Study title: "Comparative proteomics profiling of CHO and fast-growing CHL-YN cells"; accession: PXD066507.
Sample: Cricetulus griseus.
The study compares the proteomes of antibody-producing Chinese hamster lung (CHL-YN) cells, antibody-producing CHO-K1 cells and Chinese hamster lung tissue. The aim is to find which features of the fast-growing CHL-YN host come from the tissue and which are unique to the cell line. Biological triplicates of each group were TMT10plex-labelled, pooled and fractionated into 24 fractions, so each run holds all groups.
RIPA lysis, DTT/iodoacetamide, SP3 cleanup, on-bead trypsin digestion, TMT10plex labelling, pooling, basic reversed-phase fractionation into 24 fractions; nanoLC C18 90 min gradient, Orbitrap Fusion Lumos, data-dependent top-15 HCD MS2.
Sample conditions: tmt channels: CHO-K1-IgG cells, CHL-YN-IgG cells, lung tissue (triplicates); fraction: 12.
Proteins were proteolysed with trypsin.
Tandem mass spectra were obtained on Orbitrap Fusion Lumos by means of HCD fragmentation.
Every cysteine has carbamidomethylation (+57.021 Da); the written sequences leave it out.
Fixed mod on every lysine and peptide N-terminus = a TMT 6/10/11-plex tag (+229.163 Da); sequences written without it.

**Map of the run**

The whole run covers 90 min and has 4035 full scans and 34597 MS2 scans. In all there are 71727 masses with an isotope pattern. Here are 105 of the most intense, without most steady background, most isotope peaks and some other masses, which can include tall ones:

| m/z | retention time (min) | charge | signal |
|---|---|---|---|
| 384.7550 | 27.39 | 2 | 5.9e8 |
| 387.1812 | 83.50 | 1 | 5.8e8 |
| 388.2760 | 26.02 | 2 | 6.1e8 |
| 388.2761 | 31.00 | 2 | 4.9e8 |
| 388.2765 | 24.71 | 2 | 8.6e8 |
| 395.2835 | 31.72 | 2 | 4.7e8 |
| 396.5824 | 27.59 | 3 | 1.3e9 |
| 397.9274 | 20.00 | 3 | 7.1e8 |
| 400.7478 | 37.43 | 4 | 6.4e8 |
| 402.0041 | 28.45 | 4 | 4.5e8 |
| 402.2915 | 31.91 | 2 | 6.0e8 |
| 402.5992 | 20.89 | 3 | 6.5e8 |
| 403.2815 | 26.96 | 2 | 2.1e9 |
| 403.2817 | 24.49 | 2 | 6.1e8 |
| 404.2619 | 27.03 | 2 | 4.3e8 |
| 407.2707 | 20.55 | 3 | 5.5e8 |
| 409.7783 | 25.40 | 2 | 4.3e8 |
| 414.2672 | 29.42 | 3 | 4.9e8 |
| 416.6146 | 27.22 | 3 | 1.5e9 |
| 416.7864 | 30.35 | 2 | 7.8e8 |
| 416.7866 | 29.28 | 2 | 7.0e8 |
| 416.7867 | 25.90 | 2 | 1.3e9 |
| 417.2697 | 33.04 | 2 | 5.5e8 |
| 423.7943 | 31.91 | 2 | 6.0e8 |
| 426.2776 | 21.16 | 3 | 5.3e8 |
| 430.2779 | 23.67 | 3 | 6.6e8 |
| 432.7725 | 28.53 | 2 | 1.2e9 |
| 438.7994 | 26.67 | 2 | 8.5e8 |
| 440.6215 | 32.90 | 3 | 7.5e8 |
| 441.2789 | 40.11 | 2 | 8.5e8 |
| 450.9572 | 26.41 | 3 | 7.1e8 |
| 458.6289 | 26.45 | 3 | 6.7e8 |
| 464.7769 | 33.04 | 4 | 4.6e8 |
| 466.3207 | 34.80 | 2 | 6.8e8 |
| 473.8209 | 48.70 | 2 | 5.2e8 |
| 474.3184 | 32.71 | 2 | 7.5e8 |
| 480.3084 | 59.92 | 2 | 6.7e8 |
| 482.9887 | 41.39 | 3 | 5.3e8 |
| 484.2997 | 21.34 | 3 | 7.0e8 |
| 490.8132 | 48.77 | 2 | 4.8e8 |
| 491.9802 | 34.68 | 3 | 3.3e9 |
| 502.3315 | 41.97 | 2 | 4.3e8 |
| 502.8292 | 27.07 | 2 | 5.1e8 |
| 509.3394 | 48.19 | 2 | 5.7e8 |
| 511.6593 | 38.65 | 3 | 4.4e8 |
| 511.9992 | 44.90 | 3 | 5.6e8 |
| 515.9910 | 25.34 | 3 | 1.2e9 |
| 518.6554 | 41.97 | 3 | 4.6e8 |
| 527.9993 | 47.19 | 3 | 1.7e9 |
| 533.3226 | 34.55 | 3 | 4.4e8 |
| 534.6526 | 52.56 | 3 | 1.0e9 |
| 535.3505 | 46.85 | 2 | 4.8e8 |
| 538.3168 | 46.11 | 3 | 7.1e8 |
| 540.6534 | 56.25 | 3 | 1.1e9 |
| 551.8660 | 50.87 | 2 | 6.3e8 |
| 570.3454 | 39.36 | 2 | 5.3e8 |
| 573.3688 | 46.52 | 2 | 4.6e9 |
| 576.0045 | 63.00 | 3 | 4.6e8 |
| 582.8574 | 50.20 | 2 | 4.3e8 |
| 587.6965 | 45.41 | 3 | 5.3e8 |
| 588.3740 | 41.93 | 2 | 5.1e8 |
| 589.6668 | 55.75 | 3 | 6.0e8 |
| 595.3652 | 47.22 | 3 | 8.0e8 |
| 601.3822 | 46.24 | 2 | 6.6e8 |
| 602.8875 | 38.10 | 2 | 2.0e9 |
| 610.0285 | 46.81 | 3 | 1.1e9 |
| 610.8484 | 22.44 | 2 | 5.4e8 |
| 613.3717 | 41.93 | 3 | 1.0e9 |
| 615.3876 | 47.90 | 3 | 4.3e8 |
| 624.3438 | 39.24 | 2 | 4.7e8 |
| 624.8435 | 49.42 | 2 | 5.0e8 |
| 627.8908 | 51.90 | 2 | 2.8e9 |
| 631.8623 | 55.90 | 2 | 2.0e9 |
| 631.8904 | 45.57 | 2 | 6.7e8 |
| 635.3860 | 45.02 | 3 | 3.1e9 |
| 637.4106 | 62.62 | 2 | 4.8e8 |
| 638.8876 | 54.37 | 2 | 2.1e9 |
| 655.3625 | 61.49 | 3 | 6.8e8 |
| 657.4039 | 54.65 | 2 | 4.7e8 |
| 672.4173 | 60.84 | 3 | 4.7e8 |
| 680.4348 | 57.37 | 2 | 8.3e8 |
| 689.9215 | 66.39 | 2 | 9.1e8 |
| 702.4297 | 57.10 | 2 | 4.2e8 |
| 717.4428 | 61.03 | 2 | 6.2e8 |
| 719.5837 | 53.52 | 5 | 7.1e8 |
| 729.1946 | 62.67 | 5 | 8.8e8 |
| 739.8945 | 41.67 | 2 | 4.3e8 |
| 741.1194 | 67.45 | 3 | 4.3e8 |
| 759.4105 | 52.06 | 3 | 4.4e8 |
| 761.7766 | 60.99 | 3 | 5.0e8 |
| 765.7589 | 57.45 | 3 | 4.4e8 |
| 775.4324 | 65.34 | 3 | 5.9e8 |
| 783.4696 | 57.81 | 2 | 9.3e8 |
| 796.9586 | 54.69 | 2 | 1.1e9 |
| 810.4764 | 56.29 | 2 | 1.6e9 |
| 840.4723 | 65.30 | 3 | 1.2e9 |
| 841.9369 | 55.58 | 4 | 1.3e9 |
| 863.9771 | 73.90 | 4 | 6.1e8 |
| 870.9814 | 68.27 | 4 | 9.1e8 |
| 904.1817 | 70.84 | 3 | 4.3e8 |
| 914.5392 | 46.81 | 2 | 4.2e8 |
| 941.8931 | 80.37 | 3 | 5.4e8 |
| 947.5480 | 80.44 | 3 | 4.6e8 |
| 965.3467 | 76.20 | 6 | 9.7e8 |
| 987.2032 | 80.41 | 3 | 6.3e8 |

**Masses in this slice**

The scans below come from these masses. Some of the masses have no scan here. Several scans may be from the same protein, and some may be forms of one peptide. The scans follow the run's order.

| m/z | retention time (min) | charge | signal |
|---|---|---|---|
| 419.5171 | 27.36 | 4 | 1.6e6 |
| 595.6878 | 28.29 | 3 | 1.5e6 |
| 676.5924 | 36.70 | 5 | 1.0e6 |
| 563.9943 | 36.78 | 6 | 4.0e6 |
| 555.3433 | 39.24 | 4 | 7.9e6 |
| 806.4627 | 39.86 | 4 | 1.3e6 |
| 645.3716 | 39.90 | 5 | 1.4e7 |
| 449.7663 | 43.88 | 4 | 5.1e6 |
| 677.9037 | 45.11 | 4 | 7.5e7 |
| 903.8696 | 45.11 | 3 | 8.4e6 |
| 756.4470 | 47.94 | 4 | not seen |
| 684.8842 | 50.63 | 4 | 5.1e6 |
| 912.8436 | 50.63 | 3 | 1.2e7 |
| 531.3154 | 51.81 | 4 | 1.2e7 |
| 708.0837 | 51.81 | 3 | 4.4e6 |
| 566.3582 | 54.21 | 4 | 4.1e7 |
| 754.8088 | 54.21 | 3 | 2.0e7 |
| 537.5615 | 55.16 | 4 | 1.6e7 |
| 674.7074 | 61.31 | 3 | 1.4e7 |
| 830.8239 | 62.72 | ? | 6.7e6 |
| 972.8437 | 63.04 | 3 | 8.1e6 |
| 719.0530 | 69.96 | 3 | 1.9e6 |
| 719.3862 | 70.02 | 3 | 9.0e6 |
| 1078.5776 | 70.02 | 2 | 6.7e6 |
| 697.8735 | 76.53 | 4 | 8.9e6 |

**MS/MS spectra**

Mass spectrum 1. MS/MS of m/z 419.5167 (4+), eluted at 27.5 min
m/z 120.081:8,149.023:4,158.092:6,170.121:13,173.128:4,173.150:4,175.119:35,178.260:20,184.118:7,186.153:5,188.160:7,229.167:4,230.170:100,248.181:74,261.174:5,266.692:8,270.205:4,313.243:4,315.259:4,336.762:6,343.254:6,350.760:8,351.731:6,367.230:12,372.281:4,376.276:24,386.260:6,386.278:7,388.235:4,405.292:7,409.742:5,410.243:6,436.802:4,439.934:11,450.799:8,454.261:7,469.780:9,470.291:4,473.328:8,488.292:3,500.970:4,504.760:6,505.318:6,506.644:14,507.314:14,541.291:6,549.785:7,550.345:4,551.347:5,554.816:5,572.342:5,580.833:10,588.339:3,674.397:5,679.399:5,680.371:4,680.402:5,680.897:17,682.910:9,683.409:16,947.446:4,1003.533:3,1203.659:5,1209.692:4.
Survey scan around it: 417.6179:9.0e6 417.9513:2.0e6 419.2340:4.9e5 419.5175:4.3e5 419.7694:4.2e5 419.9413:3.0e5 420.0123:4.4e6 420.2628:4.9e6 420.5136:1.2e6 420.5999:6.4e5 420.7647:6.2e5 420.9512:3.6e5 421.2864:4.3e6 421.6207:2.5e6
Annotation: 376.28 y1 +K, 266.69 y2 2+ +R, 388.24 y4 2+ +QD, 343.25 b1 +I, 350.76 b2 2+ +K, 386.28 b3 2+ +A, 450.80 b4 2+ +E, 572.34 b6 2+ +QD, 315.26 a1, 230.17 cleaved tag
Candidate: IKAEQDRK 0.85; else other 0.15
Protein: Caldesmon 1 (A0A8C2LVJ0)

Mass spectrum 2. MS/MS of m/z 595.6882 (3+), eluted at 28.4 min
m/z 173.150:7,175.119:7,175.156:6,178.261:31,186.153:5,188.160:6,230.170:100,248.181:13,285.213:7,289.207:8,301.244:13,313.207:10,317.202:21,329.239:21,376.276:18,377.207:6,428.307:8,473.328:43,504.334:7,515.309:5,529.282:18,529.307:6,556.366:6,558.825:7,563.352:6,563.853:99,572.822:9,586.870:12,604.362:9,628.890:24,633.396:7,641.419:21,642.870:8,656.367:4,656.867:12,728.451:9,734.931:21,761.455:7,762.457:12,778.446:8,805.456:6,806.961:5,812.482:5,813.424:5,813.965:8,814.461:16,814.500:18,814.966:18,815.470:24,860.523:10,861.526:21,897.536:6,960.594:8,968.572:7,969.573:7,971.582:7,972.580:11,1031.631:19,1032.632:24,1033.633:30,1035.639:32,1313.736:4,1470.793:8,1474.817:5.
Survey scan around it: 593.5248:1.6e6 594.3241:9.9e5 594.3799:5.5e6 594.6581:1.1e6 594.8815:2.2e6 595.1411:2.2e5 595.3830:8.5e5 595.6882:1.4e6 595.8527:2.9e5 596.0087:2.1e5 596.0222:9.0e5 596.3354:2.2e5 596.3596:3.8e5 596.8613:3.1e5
Annotation: 376.28 y1 +K, 473.33 y2 +P, 641.42 y4 +PA, 728.45 y5 +S, 628.89 y8 2+ +GNK, 734.93 y10 2+ +PD, 317.20 b1 +S, 529.28 b3 +PD, 529.31 b6 2+ +GNK, 572.82 b7 2+ +S, 656.87 b9 2+ +PA, 289.21 a1, 230.17 cleaved tag
Candidate: SPDGNKSPAPK 0.99
Protein: Caldesmon 1 (A0A8C2LVJ0)

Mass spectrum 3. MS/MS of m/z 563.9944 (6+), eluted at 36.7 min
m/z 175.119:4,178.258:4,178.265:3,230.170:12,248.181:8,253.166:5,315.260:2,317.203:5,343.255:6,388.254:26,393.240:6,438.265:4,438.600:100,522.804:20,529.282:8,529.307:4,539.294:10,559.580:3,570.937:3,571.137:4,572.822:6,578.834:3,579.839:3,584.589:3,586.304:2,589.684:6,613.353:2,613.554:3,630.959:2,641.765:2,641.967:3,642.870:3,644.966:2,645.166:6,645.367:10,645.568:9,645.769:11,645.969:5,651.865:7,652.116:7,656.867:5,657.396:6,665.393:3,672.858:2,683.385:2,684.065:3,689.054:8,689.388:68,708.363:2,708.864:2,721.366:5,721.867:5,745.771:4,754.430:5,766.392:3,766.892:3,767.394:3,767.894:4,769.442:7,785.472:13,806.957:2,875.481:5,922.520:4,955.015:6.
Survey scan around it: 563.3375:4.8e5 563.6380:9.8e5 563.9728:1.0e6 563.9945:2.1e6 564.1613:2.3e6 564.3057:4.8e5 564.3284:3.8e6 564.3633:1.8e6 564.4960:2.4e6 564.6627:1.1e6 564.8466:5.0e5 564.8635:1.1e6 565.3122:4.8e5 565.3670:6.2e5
Relative to scan 2, the neutral mass is about 1593.88 Da heavier. The peaks in common include scan 2's b1, b3, b6 2+, b7 2+ and b9 2+.
Annotation: 175.12 y1 +R, 388.25 y5 2+, 522.80 y8 2+ +PGD, 657.40 y10 2+ +LR, 438.60 y10 3+, 806.96 y13 2+ +PSD, 745.77 y17 3+, 317.20 b1 +S, 529.28 b3 +PD, 586.30 b4 +G, 529.31 b6 2+ +NK, 572.82 b7 2+ +S, 656.87 b9 2+ +PA, 589.68 b11 3+ +PK, 689.39 b14 3+ +PSD, 754.43 PKPSD internal, 230.17 cleaved tag
Candidate: SPDGNKSPAPKPSDLRPGDVSGKR 0.90
Protein: Caldesmon 1 (A0A8C2LVJ0)

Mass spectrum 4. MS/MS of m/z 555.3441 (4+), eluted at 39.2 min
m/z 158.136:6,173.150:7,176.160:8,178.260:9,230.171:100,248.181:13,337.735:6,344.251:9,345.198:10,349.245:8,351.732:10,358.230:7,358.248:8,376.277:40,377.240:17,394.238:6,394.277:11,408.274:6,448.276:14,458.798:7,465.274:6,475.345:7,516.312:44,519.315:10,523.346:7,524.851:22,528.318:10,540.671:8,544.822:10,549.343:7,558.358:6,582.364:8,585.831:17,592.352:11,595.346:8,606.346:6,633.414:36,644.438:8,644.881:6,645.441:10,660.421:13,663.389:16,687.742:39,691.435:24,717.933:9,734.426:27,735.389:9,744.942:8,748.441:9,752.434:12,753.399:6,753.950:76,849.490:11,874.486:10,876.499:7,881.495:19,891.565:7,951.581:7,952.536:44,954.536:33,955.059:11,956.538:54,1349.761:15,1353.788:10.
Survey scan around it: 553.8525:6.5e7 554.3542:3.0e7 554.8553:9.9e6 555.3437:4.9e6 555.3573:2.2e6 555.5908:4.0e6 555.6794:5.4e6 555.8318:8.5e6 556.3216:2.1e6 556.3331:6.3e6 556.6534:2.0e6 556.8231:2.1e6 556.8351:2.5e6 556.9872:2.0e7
Annotation: 376.28 y1 +K, 523.35 y2 +F, 691.44 y4 +PA, 524.85 y5 2+ +K, 582.36 y6 2+ +D, 752.43 y9 2+ +PQD, 358.23 b1 +Q, 358.25 b2 2+ +K, 528.32 b5 2+ +PQD, 585.83 b6 2+ +D, 349.25 b2-H2O 2+, 519.32 b5-H2O 2+, 230.17 cleaved tag
Candidate: QKPQDDKPAFK 0.90
Protein: Caldesmon 1 (A0A8C2LVJ0)

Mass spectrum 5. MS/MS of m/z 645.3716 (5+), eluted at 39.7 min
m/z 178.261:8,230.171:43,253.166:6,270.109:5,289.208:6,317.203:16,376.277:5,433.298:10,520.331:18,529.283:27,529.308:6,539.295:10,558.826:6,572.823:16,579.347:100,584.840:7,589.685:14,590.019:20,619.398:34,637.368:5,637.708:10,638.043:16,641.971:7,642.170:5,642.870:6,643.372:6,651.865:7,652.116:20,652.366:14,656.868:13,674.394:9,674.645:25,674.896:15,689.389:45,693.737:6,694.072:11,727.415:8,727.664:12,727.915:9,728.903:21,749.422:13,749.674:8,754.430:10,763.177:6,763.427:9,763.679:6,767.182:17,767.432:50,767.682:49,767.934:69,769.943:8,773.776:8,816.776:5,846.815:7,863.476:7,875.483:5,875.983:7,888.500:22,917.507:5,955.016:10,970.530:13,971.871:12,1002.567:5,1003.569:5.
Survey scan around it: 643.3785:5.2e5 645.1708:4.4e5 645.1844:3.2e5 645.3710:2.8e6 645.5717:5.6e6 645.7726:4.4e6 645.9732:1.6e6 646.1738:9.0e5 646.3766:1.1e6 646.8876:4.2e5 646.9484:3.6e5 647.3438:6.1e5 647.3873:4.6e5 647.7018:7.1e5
Relative to scan 3, this peptide measures about 156.10 Da lighter. Shared peaks include that scan's b1, b3, b6 2+, b7 2+, b9 2+, b11 3+ and b14 3+. Shifted by that mass, divided by the ion's charge: scan 3's y10 2+ to 579.35 (y9 2+ here), y13 2+ to 728.90 (y12 2+ here), y17 3+ to 693.74 (y16 3+ here).
Annotation: 376.28 y1 +K, 433.30 y2 +G, 520.33 y3 +S, 619.40 y4 +V, 888.50 y7 +PGD, 579.35 y9 2+ +LR, 728.90 y12 2+ +PSD, 637.71 y14 3+ +PK, 693.74 y16 3+ +PA, 317.20 b1 +S, 529.28 b3 +PD, 529.31 b6 2+ +GNK, 572.82 b7 2+ +S, 656.87 b9 2+ +PA, 589.69 b11 3+ +PK, 689.39 b14 3+ +PSD, 289.21 a1, 641.97 parent-NH3 5+, 270.11 PDG internal, 754.43 PKPSD internal, 230.17 cleaved tag, 590.02 b11 3+ 13C, 638.04 y14 3+ 13C, 642.17 parent-NH3 5+ 13C, 694.07 y16 3+ 13C
Candidate: SPDGNKSPAPKPSDLRPGDVSGK 0.99
Protein: Caldesmon 1 (A0A8C2LVJ0)

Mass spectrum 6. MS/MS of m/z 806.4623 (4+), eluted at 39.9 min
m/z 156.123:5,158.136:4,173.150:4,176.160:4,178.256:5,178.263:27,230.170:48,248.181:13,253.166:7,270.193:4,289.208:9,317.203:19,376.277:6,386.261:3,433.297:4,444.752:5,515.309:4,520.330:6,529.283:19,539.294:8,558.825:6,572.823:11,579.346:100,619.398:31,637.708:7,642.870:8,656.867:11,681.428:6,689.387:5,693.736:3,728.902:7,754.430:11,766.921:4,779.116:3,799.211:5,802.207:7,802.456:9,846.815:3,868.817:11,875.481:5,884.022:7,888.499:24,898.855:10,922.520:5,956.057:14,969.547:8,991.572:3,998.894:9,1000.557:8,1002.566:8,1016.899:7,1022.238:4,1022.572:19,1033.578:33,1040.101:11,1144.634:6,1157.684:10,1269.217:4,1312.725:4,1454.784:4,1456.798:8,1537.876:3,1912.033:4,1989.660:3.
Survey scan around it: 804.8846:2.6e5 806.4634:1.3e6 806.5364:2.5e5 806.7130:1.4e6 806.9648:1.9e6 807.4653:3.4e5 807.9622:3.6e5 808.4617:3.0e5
The same neutral mass as scan 5, in a different charge state and at about the same time. The peaks in common include scan 5's y2, y3, y4, y7, y9 2+, y12 2+, y14 3+ and y16 3+.
Annotation: 376.28 y1 +K, 433.30 y2 +G, 520.33 y3 +S, 619.40 y4 +V, 888.50 y7 +PGD, 444.75 y7 2+, 1157.68 y9 +LR, 579.35 y9 2+, 1456.80 y12 +PSD, 728.90 y12 2+, 956.06 y14 2+ +PK, 637.71 y14 3+, 991.57 y15 2+ +A, 1040.10 y16 2+ +P, 693.74 y16 3+, 898.86 y20 3+, 969.55 y22 3+ +PD, 317.20 b1 +S, 529.28 b3 +PD, 1144.63 b7, 572.82 b7 2+, 1312.73 b9 +PA, 656.87 b9 2+, 884.02 b11 2+ +PK, 1033.58 b14 2+ +PSD, 689.39 b14 3+, 779.12 b16 3+ +LR, 868.82 b19 3+ +PGD, 289.21 a1, 386.26 a2, 802.21 parent-NH3 4+, 270.19 LR internal, 754.43 PKPSD internal, 230.17 cleaved tag, 802.46 parent-NH3 4+ 13C
Candidate: SPDGNKSPAPKPSDLRPGDVSGK 0.99
Protein: Caldesmon 1 (A0A8C2LVJ0)

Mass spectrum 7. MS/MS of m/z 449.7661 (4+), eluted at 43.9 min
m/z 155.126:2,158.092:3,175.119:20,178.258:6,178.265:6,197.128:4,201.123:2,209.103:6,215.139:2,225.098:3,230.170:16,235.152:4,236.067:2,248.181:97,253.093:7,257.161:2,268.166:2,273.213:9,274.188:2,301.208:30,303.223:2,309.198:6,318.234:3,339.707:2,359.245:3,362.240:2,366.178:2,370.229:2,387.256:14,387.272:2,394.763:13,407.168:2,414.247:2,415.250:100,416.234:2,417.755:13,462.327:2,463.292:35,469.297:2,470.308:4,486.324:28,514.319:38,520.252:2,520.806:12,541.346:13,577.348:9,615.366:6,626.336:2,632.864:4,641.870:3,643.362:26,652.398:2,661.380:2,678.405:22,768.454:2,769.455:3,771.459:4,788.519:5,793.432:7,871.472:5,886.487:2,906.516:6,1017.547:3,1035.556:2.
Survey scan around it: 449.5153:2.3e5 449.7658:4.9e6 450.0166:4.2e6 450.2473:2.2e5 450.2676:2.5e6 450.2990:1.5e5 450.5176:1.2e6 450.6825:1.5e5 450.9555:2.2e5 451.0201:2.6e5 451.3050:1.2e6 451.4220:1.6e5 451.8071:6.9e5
Annotation: -
Candidate: no confident match

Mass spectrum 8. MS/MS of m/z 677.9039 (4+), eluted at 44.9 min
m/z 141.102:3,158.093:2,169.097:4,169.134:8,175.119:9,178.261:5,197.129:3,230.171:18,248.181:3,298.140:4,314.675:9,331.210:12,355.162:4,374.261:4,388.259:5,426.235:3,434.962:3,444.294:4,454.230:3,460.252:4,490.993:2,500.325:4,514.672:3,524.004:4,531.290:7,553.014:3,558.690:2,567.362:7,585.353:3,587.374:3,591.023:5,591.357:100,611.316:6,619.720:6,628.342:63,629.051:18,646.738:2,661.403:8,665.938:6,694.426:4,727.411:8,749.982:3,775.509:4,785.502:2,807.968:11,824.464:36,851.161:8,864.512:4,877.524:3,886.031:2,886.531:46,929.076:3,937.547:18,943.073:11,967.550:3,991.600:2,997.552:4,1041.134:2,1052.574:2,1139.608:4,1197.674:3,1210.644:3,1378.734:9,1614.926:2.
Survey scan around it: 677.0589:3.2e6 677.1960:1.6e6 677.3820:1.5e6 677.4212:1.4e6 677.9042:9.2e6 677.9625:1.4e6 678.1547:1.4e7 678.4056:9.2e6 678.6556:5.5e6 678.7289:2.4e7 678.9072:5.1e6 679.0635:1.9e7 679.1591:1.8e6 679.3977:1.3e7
Annotation: 175.12 y1 +R, 331.21 y3 +GV, 460.25 y4 +E, 531.29 y5 +A, 628.34 y6 +P, 314.68 y6 2+, 727.41 y7 +V, 824.46 y8 +P, 937.55 y9 +L, 1052.57 y10 +D, 1139.61 y11 +S, 1210.64 y12 +A, 1378.73 y14 +PA, 967.55 y17 2+ +PTK, 775.51 b3 +TSK, 388.26 b3 2+, 665.94 b6 2+ +PTK, 444.29 b6 3+, 749.98 b8 2+ +PA, 500.33 b8 3+, 785.50 b9 2+ +A, 524.00 b9 3+, 553.01 b10 3+ +S, 886.53 b11 2+ +D, 591.36 b11 3+, 943.07 b12 2+ +L, 629.05 b12 3+, 991.60 b13 2+ +P, 661.40 b13 3+, 1041.13 b14 2+ +V, 694.43 b14 3+, 158.09 y1-NH3, 611.32 y6-NH3, 877.52 b11-H2O 2+, 141.10 PA-CO internal, 169.10 PA internal, 169.13 PV-CO internal, 197.13 PV internal, 298.14 PAE internal, 355.16 PAEG internal, 454.23 PAEGV internal, 230.17 cleaved tag
Candidate: TSKPTKPAASDLPVPAEGVR 0.99
Protein: Caldesmon 1 (A0A8C2LVJ0)

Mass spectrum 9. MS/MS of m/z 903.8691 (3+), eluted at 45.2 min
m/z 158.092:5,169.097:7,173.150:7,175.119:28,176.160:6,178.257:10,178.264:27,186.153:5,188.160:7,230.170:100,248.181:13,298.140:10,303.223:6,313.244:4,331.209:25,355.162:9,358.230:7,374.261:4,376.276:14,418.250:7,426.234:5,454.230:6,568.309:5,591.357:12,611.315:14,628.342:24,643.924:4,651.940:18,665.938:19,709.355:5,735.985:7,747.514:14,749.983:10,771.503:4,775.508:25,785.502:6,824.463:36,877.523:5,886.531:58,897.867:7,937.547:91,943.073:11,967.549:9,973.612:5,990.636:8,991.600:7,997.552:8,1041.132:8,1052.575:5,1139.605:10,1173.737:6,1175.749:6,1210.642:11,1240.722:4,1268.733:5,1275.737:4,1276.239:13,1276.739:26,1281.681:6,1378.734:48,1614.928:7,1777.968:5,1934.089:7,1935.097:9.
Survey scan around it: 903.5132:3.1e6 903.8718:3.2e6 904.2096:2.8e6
Annotation: 175.12 y1 +R, 331.21 y3 +GV, 628.34 y6 +PAE, 824.46 y8 +PV, 937.55 y9 +L, 1052.58 y10 +D, 1139.61 y11 +S, 1210.64 y12 +A, 1281.68 y13 +A, 1378.73 y14 +P, 1934.09 y17 +PTK, 967.55 y17 2+, 418.25 b2 +TS, 775.51 b3 +K, 973.61 b5 +PT, 665.94 b6 2+ +K, 749.98 b8 2+ +PA, 785.50 b9 2+ +A, 886.53 b11 2+ +SD, 943.07 b12 2+ +L, 991.60 b13 2+ +P, 1041.13 b14 2+ +V, 158.09 y1-NH3, 611.32 y6-NH3, 877.52 b11-H2O 2+, 303.22 a1, 747.51 a3, 897.87 parent-NH3 3+, 169.10 PA internal, 298.14 PAE internal, 355.16 PAEG internal, 454.23 PAEGV internal, 230.17 cleaved tag, 1935.10 y17 13C
Candidate: TSKPTKPAASDLPVPAEGVR isolated at M+1 0.99
Protein: Caldesmon 1 (A0A8C2LVJ0)

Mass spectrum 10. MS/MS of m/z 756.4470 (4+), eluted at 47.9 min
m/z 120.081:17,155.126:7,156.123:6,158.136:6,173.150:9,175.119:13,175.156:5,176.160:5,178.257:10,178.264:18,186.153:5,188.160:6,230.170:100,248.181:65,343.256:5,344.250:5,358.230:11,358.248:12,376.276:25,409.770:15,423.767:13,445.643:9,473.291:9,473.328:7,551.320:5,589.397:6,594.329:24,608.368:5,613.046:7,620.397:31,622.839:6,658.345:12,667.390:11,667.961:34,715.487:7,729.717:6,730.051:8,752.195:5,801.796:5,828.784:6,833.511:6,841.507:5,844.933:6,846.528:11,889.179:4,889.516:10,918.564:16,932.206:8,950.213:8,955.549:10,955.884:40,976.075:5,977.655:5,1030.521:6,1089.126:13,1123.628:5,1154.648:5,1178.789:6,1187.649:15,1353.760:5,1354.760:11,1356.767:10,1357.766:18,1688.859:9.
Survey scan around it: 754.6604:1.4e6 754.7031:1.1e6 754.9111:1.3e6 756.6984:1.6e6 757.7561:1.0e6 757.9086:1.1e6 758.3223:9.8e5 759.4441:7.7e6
Annotation: 376.28 y1 +K, 620.40 y3 +PF, 977.66 y4 +K, 667.96 y5 2+ +K, 445.64 y5 3+, 833.51 y8 2+ +SED, 918.56 y10 2+ +GL, 976.08 y11 2+ +D, 1089.13 y13 2+ +PE, 1154.65 y14 2+ +M, 889.18 y15 3+ +K, 358.23 b1 +Q, 715.49 b2 +K, 358.25 b2 2+, 846.53 b3 +M, 423.77 b3 2+, 1187.65 b6 +PED, 594.33 b6 2+, 622.84 b7 2+ +G, 1357.77 b8 +L, 1688.86 b11 +SED, 844.93 b11 2+, 801.80 b13 3+ +KK, 752.20 parent-NH3 4+, 120.08 Imm-F, 230.17 cleaved tag, 889.52 y15 3+ 13C
Candidate: QKMPEDGLSEDKKPFK 0.99
Protein: Caldesmon 1 (A0A8C2LVJ0)

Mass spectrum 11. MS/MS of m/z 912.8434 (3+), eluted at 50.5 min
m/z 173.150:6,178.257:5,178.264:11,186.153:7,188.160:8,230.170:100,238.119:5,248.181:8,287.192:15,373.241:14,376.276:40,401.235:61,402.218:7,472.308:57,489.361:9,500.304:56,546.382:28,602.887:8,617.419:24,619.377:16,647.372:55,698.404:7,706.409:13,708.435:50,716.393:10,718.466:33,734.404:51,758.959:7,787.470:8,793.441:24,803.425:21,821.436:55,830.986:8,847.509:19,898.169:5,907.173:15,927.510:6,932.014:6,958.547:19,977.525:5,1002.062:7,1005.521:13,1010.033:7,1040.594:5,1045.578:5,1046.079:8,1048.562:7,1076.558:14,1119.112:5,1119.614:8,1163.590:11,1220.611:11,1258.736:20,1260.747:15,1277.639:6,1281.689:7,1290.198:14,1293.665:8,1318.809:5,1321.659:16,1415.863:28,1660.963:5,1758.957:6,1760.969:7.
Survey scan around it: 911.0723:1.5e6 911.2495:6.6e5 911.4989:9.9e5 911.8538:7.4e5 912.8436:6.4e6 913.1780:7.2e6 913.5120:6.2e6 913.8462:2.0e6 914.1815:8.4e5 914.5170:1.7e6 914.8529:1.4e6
Annotation: 376.28 y1 +K, 489.36 y2 +L, 546.38 y3 +G, 617.42 y4 +A, 718.47 y5 +T, 847.51 y6 +E, 602.89 y7 2+ +K, 1318.81 y8 +N, 1415.86 y9 +P, 708.44 y9 2+, 758.96 y10 2+ +T, 787.47 y11 2+ +G, 1660.96 y12 +S, 830.99 y12 2+, 958.55 y15 2+ +PSA, 1002.06 y16 2+ +S, 1045.58 y17 2+ +S, 1119.11 y18 2+ +F, 287.19 b1 +G, 401.24 b2 +N, 500.30 b3 +V, 647.37 b4 +F, 734.40 b5 +S, 821.44 b6 +S, 1005.52 b8 +PS, 1076.56 b9 +A, 1163.59 b10 +S, 1220.61 b11 +G, 1321.66 b12 +T, 1010.03 b16 2+, 716.39 b5-H2O, 803.43 b6-H2O, 373.24 a2, 472.31 a3, 619.38 a4, 706.41 a5, 793.44 a6, 977.53 a8, 1048.56 a9, 1293.67 a12, 907.17 parent-NH3 3+, 698.40 PNKE internal, 230.17 cleaved tag, 1046.08 y17 2+ 13C, 1119.61 y18 2+ 13C
Candidate: GNVFSSPSASGTPNKETAGLK 0.99
Protein: Caldesmon 1 (A0A8C2LVJ0)

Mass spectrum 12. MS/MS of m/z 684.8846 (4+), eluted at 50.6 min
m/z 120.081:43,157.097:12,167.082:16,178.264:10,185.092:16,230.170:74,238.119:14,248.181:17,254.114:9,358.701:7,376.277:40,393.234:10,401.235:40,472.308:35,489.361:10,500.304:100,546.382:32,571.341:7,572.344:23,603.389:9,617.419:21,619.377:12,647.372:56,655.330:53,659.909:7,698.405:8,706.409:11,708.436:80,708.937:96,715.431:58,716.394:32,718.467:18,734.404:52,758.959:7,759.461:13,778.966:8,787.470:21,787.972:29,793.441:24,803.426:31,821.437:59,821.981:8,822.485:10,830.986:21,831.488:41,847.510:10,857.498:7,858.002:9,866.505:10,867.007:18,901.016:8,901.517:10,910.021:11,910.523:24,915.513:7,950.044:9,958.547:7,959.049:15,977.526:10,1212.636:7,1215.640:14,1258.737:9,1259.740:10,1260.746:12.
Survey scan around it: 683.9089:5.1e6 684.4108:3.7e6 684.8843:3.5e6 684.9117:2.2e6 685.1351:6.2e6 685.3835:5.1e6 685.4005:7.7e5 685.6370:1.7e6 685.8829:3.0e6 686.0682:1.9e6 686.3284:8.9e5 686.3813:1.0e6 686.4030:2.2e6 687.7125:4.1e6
The same neutral mass as scan 11, at another charge and at about the same time. The peaks in common include that scan's y4, y5, y6, y9 2+, y10 2+, y11 2+, y12 2+ and y15 2+.
Annotation: 376.28 y1 +K, 489.36 y2 +L, 546.38 y3 +G, 617.42 y4 +A, 718.47 y5 +T, 847.51 y6 +E, 659.91 y8 2+ +NK, 708.44 y9 2+ +P, 758.96 y10 2+ +T, 787.47 y11 2+ +G, 830.99 y12 2+ +S, 866.51 y13 2+ +A, 910.02 y14 2+ +S, 958.55 y15 2+ +P, 401.24 b2 +GN, 500.30 b3 +V, 647.37 b4 +F, 734.40 b5 +S, 821.44 b6 +S, 821.98 y12-H2O 2+, 857.50 y13-H2O 2+, 901.02 y14-H2O 2+, 716.39 b5-H2O, 803.43 b6-H2O, 472.31 a3, 619.38 a4, 706.41 a5, 793.44 a6, 157.10 SP-CO internal, 167.08 SP-H2O internal, 185.09 SP internal, 698.41 PNKE internal, 120.08 Imm-F, 230.17 cleaved tag, 708.94 y9 2+ 13C, 759.46 y10 2+ 13C, 787.97 y11 2+ 13C, 822.49 y12-H2O 2+ 13C, 831.49 y12 2+ 13C, 858.00 y13-H2O 2+ 13C, 867.01 y13 2+ 13C, 901.52 y14-H2O 2+ 13C, 910.52 y14 2+ 13C, 959.05 y15 2+ 13C
Candidate: GNVFSSPSASGTPNKETAGLK 0.99
Protein: Caldesmon 1 (A0A8C2LVJ0)

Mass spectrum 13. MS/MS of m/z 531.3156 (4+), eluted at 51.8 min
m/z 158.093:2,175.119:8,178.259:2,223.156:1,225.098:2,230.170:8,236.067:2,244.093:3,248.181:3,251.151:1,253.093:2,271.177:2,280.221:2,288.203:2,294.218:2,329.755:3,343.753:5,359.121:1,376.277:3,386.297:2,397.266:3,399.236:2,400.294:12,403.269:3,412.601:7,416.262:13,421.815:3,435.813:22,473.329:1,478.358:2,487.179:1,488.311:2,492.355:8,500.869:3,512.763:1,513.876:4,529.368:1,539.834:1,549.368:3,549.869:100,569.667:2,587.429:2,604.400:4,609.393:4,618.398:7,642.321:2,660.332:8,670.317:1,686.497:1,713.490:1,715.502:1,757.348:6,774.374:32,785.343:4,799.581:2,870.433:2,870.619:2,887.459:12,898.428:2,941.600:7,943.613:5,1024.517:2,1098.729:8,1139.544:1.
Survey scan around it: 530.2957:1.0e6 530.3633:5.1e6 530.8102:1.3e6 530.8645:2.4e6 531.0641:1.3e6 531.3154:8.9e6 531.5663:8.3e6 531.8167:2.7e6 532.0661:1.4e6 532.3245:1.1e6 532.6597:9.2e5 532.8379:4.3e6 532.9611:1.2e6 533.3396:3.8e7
Annotation: 175.12 y1 +R, 288.20 y2 +L, 416.26 y3 +Q, 660.33 y5 +ED, 774.37 y6 +N, 887.46 y7 +L, 1024.52 y8 +H, 512.76 y8 2+, 1139.54 y9 +D, 587.43 b1 +K, 294.22 b1 2+, 686.50 b2 +V, 343.75 b2 2+, 799.58 b3 +L, 400.29 b3 2+, 870.62 b4 +A, 435.81 b4 2+, 492.36 b5 2+ +I, 1098.73 b6 +D, 549.87 b6 2+, 618.40 b7 2+ +H, 412.60 b7 3+, 488.31 b9 3+ +LN, 569.67 b11 3+ +ED, 158.09 y1-NH3, 271.18 y2-NH3, 399.24 y3-NH3, 642.32 y5-H2O, 757.35 y6-NH3, 870.43 y7-NH3, 609.39 b7-H2O 2+, 223.16 HL-CO internal, 225.10 DH-CO internal, 244.09 NE internal, 251.15 HL internal, 253.09 DH internal, 359.12 NED internal, 487.18 NEDQ internal, 230.17 cleaved tag
Candidate: KVLAIDHLNEDQLR 0.99
Protein: Troponin T, cardiac muscle (A0A8C2MJK6)

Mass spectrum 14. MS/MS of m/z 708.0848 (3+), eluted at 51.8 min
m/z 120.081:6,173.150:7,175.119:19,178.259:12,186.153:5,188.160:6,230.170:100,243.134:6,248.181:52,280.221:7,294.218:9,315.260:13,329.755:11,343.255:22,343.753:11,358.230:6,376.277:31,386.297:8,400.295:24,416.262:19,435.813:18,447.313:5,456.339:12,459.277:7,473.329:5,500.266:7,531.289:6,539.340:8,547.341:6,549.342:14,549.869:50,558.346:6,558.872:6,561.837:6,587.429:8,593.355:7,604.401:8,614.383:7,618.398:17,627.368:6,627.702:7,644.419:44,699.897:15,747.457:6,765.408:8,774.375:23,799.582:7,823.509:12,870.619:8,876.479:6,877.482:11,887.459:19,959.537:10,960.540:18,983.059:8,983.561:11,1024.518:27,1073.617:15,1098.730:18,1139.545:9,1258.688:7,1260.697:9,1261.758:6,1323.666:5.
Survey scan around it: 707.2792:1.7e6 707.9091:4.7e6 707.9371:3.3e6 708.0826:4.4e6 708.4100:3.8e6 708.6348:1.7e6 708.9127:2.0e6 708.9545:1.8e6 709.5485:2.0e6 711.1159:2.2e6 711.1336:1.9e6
Same neutral mass as scan 13, in a different charge state and at about the same time. Recurring here: that scan's b6 2+, b7 2+, y1, y3, y6, y7, y8 and y9.
Annotation: 175.12 y1 +R, 416.26 y3 +QL, 531.29 y4 +D, 774.38 y6 +NE, 887.46 y7 +L, 1024.52 y8 +H, 1139.55 y9 +D, 1323.67 y11 +AI, 587.43 b1 +K, 294.22 b1 2+, 343.75 b2 2+ +V, 799.58 b3 +L, 400.30 b3 2+, 870.62 b4 +A, 435.81 b4 2+, 1098.73 b6 +ID, 549.87 b6 2+, 618.40 b7 2+ +H, 230.17 cleaved tag
Candidate: KVLAIDHLNEDQLR 0.99
Protein: Troponin T, cardiac muscle (A0A8C2MJK6)

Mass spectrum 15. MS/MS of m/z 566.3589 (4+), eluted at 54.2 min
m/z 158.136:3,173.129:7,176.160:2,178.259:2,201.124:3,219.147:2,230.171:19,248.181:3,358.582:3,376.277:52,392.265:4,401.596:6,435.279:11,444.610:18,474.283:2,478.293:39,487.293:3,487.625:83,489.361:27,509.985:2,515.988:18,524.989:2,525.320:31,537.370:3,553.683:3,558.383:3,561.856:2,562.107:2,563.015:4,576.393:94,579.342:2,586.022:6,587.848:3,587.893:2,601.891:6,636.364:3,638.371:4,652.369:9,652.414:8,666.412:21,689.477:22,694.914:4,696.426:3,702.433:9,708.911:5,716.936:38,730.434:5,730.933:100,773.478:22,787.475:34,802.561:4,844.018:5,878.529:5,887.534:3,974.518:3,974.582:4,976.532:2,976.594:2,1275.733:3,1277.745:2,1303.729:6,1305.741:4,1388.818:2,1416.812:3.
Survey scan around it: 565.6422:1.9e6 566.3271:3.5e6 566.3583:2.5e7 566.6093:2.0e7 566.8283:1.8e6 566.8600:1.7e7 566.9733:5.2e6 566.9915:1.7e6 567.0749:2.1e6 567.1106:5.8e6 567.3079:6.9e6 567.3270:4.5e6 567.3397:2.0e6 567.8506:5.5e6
Annotation: 376.28 y1 +K, 489.36 y2 +L, 576.39 y3 +S, 689.48 y4 +I, 802.56 y5 +L, 537.37 b3 2+ +KKE, 358.58 b3 3+, 601.89 b4 2+ +E, 401.60 b4 3+, 666.41 b5 2+ +E, 444.61 b5 3+, 730.93 b6 2+ +E, 487.63 b6 3+, 787.48 b7 2+ +L, 525.32 b7 3+, 844.02 b8 2+ +I, 563.02 b8 3+, 887.53 b9 2+ +S, 558.38 y3-H2O, 878.53 b9-H2O 2+, 561.86 parent-H2O 4+, 562.11 parent-NH3 4+, 173.13 IS-CO internal, 201.12 IS internal, 230.17 cleaved tag
Candidate: KKEEEELISLK 0.99
Protein: Troponin T, cardiac muscle (A0A8C2MJK6)

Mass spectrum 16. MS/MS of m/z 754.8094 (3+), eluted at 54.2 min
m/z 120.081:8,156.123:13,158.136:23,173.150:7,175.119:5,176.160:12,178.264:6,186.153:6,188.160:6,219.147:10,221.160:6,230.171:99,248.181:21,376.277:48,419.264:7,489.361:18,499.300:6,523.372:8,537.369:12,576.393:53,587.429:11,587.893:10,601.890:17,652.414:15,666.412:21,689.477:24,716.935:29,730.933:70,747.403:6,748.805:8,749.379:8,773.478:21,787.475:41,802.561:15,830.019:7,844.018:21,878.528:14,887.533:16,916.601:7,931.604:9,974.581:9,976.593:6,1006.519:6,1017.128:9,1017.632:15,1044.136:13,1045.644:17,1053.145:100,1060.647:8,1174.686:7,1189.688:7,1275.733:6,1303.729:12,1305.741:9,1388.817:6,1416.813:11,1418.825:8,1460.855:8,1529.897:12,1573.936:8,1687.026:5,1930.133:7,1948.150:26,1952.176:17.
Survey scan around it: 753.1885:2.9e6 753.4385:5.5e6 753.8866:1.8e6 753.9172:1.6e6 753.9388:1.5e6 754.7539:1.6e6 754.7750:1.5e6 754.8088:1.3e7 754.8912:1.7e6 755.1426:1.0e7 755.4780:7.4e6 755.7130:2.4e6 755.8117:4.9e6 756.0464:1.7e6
The same neutral mass as scan 15, in a different charge state and at about the same time. The peaks in common include that scan's b7 2+, b8 2+, b9 2+, y1, y2, y3, y4 and y5.
Annotation: 376.28 y1 +K, 489.36 y2 +L, 576.39 y3 +S, 689.48 y4 +I, 802.56 y5 +L, 931.60 y6 +E, 1060.65 y7 +E, 1189.69 y8 +E, 587.43 b1 +K, 537.37 b3 2+ +KE, 601.89 b4 2+ +E, 666.41 b5 2+ +E, 1460.86 b6 +E, 730.93 b6 2+, 1573.94 b7 +L, 787.48 b7 2+, 1687.03 b8 +I, 844.02 b8 2+, 887.53 b9 2+ +S, 878.53 b9-H2O 2+, 748.81 parent-H2O 3+, 230.17 cleaved tag
Candidate: KKEEEELISLK 0.99
Protein: Troponin T, cardiac muscle (A0A8C2MJK6)

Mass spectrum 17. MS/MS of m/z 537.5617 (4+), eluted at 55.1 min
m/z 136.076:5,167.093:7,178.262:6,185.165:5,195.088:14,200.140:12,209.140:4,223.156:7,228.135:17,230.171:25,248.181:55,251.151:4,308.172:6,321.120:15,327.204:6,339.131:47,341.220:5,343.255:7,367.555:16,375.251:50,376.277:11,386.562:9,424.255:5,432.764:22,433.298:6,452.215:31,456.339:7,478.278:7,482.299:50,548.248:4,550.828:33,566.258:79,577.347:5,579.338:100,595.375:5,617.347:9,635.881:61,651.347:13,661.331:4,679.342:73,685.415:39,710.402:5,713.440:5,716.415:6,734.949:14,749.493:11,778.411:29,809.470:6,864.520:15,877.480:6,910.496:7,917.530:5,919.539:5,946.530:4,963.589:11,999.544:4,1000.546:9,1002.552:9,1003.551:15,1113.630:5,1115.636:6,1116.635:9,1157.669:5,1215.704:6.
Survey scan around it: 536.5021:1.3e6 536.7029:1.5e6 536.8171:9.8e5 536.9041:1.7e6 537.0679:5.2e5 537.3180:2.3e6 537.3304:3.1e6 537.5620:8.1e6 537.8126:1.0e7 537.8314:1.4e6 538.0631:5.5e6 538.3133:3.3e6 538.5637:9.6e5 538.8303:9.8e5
Annotation: -
Candidate: none found

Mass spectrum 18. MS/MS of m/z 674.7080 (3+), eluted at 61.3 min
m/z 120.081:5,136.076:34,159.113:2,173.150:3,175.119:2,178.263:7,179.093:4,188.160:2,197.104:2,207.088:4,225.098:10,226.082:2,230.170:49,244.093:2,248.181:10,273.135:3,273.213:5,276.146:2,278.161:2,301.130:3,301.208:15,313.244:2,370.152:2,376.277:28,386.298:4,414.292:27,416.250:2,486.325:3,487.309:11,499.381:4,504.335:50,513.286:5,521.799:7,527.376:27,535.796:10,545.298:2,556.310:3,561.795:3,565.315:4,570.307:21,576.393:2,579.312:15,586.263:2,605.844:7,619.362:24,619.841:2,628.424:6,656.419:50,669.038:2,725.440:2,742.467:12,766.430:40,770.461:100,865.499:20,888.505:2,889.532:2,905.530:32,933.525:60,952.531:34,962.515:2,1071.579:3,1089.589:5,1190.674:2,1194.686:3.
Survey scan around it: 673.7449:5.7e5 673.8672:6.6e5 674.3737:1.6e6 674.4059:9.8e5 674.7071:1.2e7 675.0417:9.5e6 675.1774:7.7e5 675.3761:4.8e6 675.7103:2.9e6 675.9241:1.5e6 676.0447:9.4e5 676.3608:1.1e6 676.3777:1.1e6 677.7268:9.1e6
Annotation: 376.28 y1 +K, 504.34 y2 +Q, 619.36 y3 +D, 766.43 y4 +F, 865.50 y5 +V, 952.53 y6 +S, 1089.59 y7 +H, 545.30 y7 2+, 301.21 b1 +A, 414.29 b2 +L, 527.38 b3 +L, 656.42 b4 +E, 770.46 b5 +N, 933.53 b6 +Y, 535.80 b7 2+ +H, 579.31 b8 2+ +S, 486.33 y2-H2O, 487.31 y2-NH3, 1071.58 y7-H2O, 570.31 b8-H2O 2+, 619.84 b9-H2O 2+, 273.21 a1, 386.30 a2, 499.38 a3, 628.42 a4, 742.47 a5, 905.53 a6, 669.04 parent-NH3 3+, 197.10 HS-CO internal, 207.09 HS-H2O internal, 225.10 HS internal, 226.08 EN-H2O internal, 244.09 EN internal, 273.14 YH-CO internal, 301.13 YH internal, 120.08 Imm-F, 136.08 Imm-Y, 230.17 cleaved tag
Candidate: ALLENYHSVFDQK 0.99
Protein: Beta-glucuronidase (Gusb, A0A9J7G0H5)

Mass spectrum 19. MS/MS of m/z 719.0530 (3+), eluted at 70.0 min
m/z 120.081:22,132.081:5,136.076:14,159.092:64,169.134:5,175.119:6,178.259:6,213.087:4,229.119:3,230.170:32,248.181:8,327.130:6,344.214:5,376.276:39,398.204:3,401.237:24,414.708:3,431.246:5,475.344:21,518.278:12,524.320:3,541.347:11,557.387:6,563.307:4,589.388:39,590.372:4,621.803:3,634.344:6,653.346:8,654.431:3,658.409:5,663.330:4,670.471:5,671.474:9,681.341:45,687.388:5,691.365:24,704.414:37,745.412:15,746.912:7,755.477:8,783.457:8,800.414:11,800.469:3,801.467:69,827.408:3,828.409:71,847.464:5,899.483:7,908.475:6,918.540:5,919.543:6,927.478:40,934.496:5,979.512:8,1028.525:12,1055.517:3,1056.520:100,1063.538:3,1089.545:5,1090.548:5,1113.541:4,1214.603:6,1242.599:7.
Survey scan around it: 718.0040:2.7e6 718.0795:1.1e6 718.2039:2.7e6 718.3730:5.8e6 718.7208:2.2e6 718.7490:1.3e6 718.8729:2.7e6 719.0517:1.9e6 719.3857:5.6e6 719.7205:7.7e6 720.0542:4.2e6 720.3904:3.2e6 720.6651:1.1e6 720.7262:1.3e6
Annotation: 376.28 y1 +K, 475.34 y2 +V, 589.39 y3 +N, 344.21 b1 +N, 431.25 b2 +S, 518.28 b3 +S, 681.34 b4 +Y, 828.41 b5 +F, 927.48 b6 +V, 1056.52 b7 +E, 1242.60 b8 +W, 783.46 y5-NH3, 663.33 b4-H2O, 653.35 a4, 800.41 a5, 899.48 a6, 1028.53 a7, 1214.60 a8, 229.12 VE internal, 120.08 Imm-F, 136.08 Imm-Y, 159.09 Imm-W, 230.17 cleaved tag
Candidate: NSSYFVEWIPNNVK 0.90
Protein: Tubulin beta-5 chain (TUBB5, P69893)

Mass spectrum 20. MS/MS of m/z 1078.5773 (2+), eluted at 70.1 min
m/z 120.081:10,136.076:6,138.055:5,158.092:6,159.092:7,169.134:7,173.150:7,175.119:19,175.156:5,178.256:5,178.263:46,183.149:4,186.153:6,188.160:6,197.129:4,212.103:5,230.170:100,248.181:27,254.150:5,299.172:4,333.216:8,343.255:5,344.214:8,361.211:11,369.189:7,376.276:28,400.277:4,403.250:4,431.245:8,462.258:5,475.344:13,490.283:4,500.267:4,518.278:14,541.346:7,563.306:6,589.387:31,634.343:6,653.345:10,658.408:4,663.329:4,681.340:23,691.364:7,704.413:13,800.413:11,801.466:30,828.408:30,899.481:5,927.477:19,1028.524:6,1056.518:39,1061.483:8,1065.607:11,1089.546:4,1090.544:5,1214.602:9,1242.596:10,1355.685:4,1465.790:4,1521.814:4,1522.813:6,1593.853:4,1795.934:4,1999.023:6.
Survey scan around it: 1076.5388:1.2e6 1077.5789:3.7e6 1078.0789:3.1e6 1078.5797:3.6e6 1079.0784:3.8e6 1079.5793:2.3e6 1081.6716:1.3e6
Annotation: 376.28 y1 +K, 475.34 y2 +V, 589.39 y3 +N, 344.21 b1 +N, 431.25 b2 +S, 518.28 b3 +S, 681.34 b4 +Y, 828.41 b5 +F, 927.48 b6 +V, 1056.52 b7 +E, 1242.60 b8 +W, 1355.69 b9 +I, 500.27 b3-H2O, 663.33 b4-H2O, 403.25 a2, 490.28 a3, 653.35 a4, 800.41 a5, 899.48 a6, 1028.52 a7, 1214.60 a8, 120.08 Imm-F, 136.08 Imm-Y, 159.09 Imm-W, 230.17 cleaved tag
Candidate: NSSYFVEWIPNNVK isolated at M+1 0.90
Protein: Tubulin beta-5 chain (TUBB5, P69893)

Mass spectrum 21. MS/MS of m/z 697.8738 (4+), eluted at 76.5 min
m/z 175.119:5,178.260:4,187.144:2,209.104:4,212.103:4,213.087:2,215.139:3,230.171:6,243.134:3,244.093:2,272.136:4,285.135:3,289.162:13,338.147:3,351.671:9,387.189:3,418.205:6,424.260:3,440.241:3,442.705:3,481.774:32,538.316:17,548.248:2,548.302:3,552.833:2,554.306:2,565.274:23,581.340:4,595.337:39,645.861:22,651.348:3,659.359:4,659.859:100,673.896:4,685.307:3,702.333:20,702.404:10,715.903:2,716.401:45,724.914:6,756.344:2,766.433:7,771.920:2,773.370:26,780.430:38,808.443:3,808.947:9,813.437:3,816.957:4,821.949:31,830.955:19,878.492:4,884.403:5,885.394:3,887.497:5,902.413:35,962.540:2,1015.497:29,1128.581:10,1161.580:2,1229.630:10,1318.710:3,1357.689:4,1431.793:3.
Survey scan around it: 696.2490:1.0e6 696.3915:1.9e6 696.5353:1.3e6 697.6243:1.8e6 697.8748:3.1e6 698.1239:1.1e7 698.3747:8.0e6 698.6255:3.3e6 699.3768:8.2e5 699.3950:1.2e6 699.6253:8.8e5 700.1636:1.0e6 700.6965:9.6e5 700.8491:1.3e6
Annotation: 175.12 y1 +R, 289.16 y2 +N, 418.21 y3 +E, 565.27 y4 +F, 702.33 y5 +H, 351.67 y5 2+, 773.37 y6 +A, 387.19 y6 2+, 902.41 y7 +E, 1015.50 y8 +I, 1128.58 y9 +L, 1229.63 y10 +T, 1357.69 y11 +Q, 424.26 b3 2+ +MEK, 962.54 b4 +D, 481.77 b4 2+, 538.32 b5 2+ +L, 595.34 b6 2+ +N, 1318.71 b7 +E, 659.86 b7 2+, 1431.79 b8 +L, 716.40 b8 2+, 780.43 b9 2+ +Q, 830.96 b10 2+ +T, 887.50 b11 2+ +L, 272.14 y2-NH3, 548.25 y4-NH3, 685.31 y5-NH3, 756.34 y6-NH3, 884.40 y7-H2O, 885.39 y7-NH3, 442.71 y7-H2O 2+, 651.35 b7-NH3 2+, 771.92 b9-NH3 2+, 821.95 b10-H2O 2+, 878.49 b11-H2O 2+, 187.14 TL-CO internal, 209.10 AH internal, 215.14 TL internal, 243.13 EL internal, 244.09 NE internal, 285.14 HF internal, 338.15 EAH internal, 230.17 cleaved tag
Candidate: MEKDLNELQTLIEAHFENR 0.99
Protein: Troponin T, cardiac muscle (A0A8C2MJK6)

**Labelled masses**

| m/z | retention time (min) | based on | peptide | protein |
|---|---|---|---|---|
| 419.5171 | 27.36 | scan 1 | IKAEQDRK | Caldesmon 1 (A0A8C2LVJ0) |
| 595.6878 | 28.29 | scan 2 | SPDGNKSPAPK | Caldesmon 1 (A0A8C2LVJ0) |
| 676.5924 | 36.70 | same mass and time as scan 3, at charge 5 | SPDGNKSPAPKPSDLRPGDVSGKR | Caldesmon 1 (A0A8C2LVJ0) |
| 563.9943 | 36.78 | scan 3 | SPDGNKSPAPKPSDLRPGDVSGKR | Caldesmon 1 (A0A8C2LVJ0) |
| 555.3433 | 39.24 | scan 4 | QKPQDDKPAFK | Caldesmon 1 (A0A8C2LVJ0) |
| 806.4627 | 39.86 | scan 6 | SPDGNKSPAPKPSDLRPGDVSGK | Caldesmon 1 (A0A8C2LVJ0) |
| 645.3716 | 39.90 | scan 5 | SPDGNKSPAPKPSDLRPGDVSGK | Caldesmon 1 (A0A8C2LVJ0) |
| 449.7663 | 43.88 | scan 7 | unlabelled | - |
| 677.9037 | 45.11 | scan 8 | TSKPTKPAASDLPVPAEGVR | Caldesmon 1 (A0A8C2LVJ0) |
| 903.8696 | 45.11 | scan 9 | TSKPTKPAASDLPVPAEGVR isolated at M+1 | Caldesmon 1 (A0A8C2LVJ0) |
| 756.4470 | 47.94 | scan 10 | QKMPEDGLSEDKKPFK | Caldesmon 1 (A0A8C2LVJ0) |
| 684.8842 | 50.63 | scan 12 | GNVFSSPSASGTPNKETAGLK | Caldesmon 1 (A0A8C2LVJ0) |
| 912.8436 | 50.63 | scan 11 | GNVFSSPSASGTPNKETAGLK | Caldesmon 1 (A0A8C2LVJ0) |
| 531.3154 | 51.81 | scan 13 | KVLAIDHLNEDQLR | Troponin T, cardiac muscle (A0A8C2MJK6) |
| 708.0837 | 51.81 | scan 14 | KVLAIDHLNEDQLR | Troponin T, cardiac muscle (A0A8C2MJK6) |
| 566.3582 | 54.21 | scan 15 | KKEEEELISLK | Troponin T, cardiac muscle (A0A8C2MJK6) |
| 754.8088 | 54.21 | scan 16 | KKEEEELISLK | Troponin T, cardiac muscle (A0A8C2MJK6) |
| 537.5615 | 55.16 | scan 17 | unlabelled | - |
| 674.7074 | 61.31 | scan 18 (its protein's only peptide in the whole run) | ALLENYHSVFDQK | Gusb (rests on one peptide) |
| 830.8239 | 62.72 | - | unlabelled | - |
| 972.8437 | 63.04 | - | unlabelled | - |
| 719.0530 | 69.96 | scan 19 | NSSYFVEWIPNNVK | TUBB5 |
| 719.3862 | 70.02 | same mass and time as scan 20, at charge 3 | NSSYFVEWIPNNVK isolated at M+1 | TUBB5 |
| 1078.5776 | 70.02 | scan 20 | NSSYFVEWIPNNVK isolated at M+1 | TUBB5 |
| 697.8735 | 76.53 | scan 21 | MEKDLNELQTLIEAHFENR | Troponin T, cardiac muscle (A0A8C2MJK6) |

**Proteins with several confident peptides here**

- Scans 1, 2, 3, 4, 5, 6, 8, 9, 10, 11 and 12: 8 peptides of Caldesmon 1 (A0A8C2LVJ0). These scans cover residues 278-285, 385-395, 555-570, 625-644, 653-673 and 687-710 of its 764 residues.
- Scans 13, 14, 15, 16 and 21: 3 peptides of Troponin T, cardiac muscle (A0A8C2MJK6). These scans cover residues 113-142 and 232-245 of its 303 residues.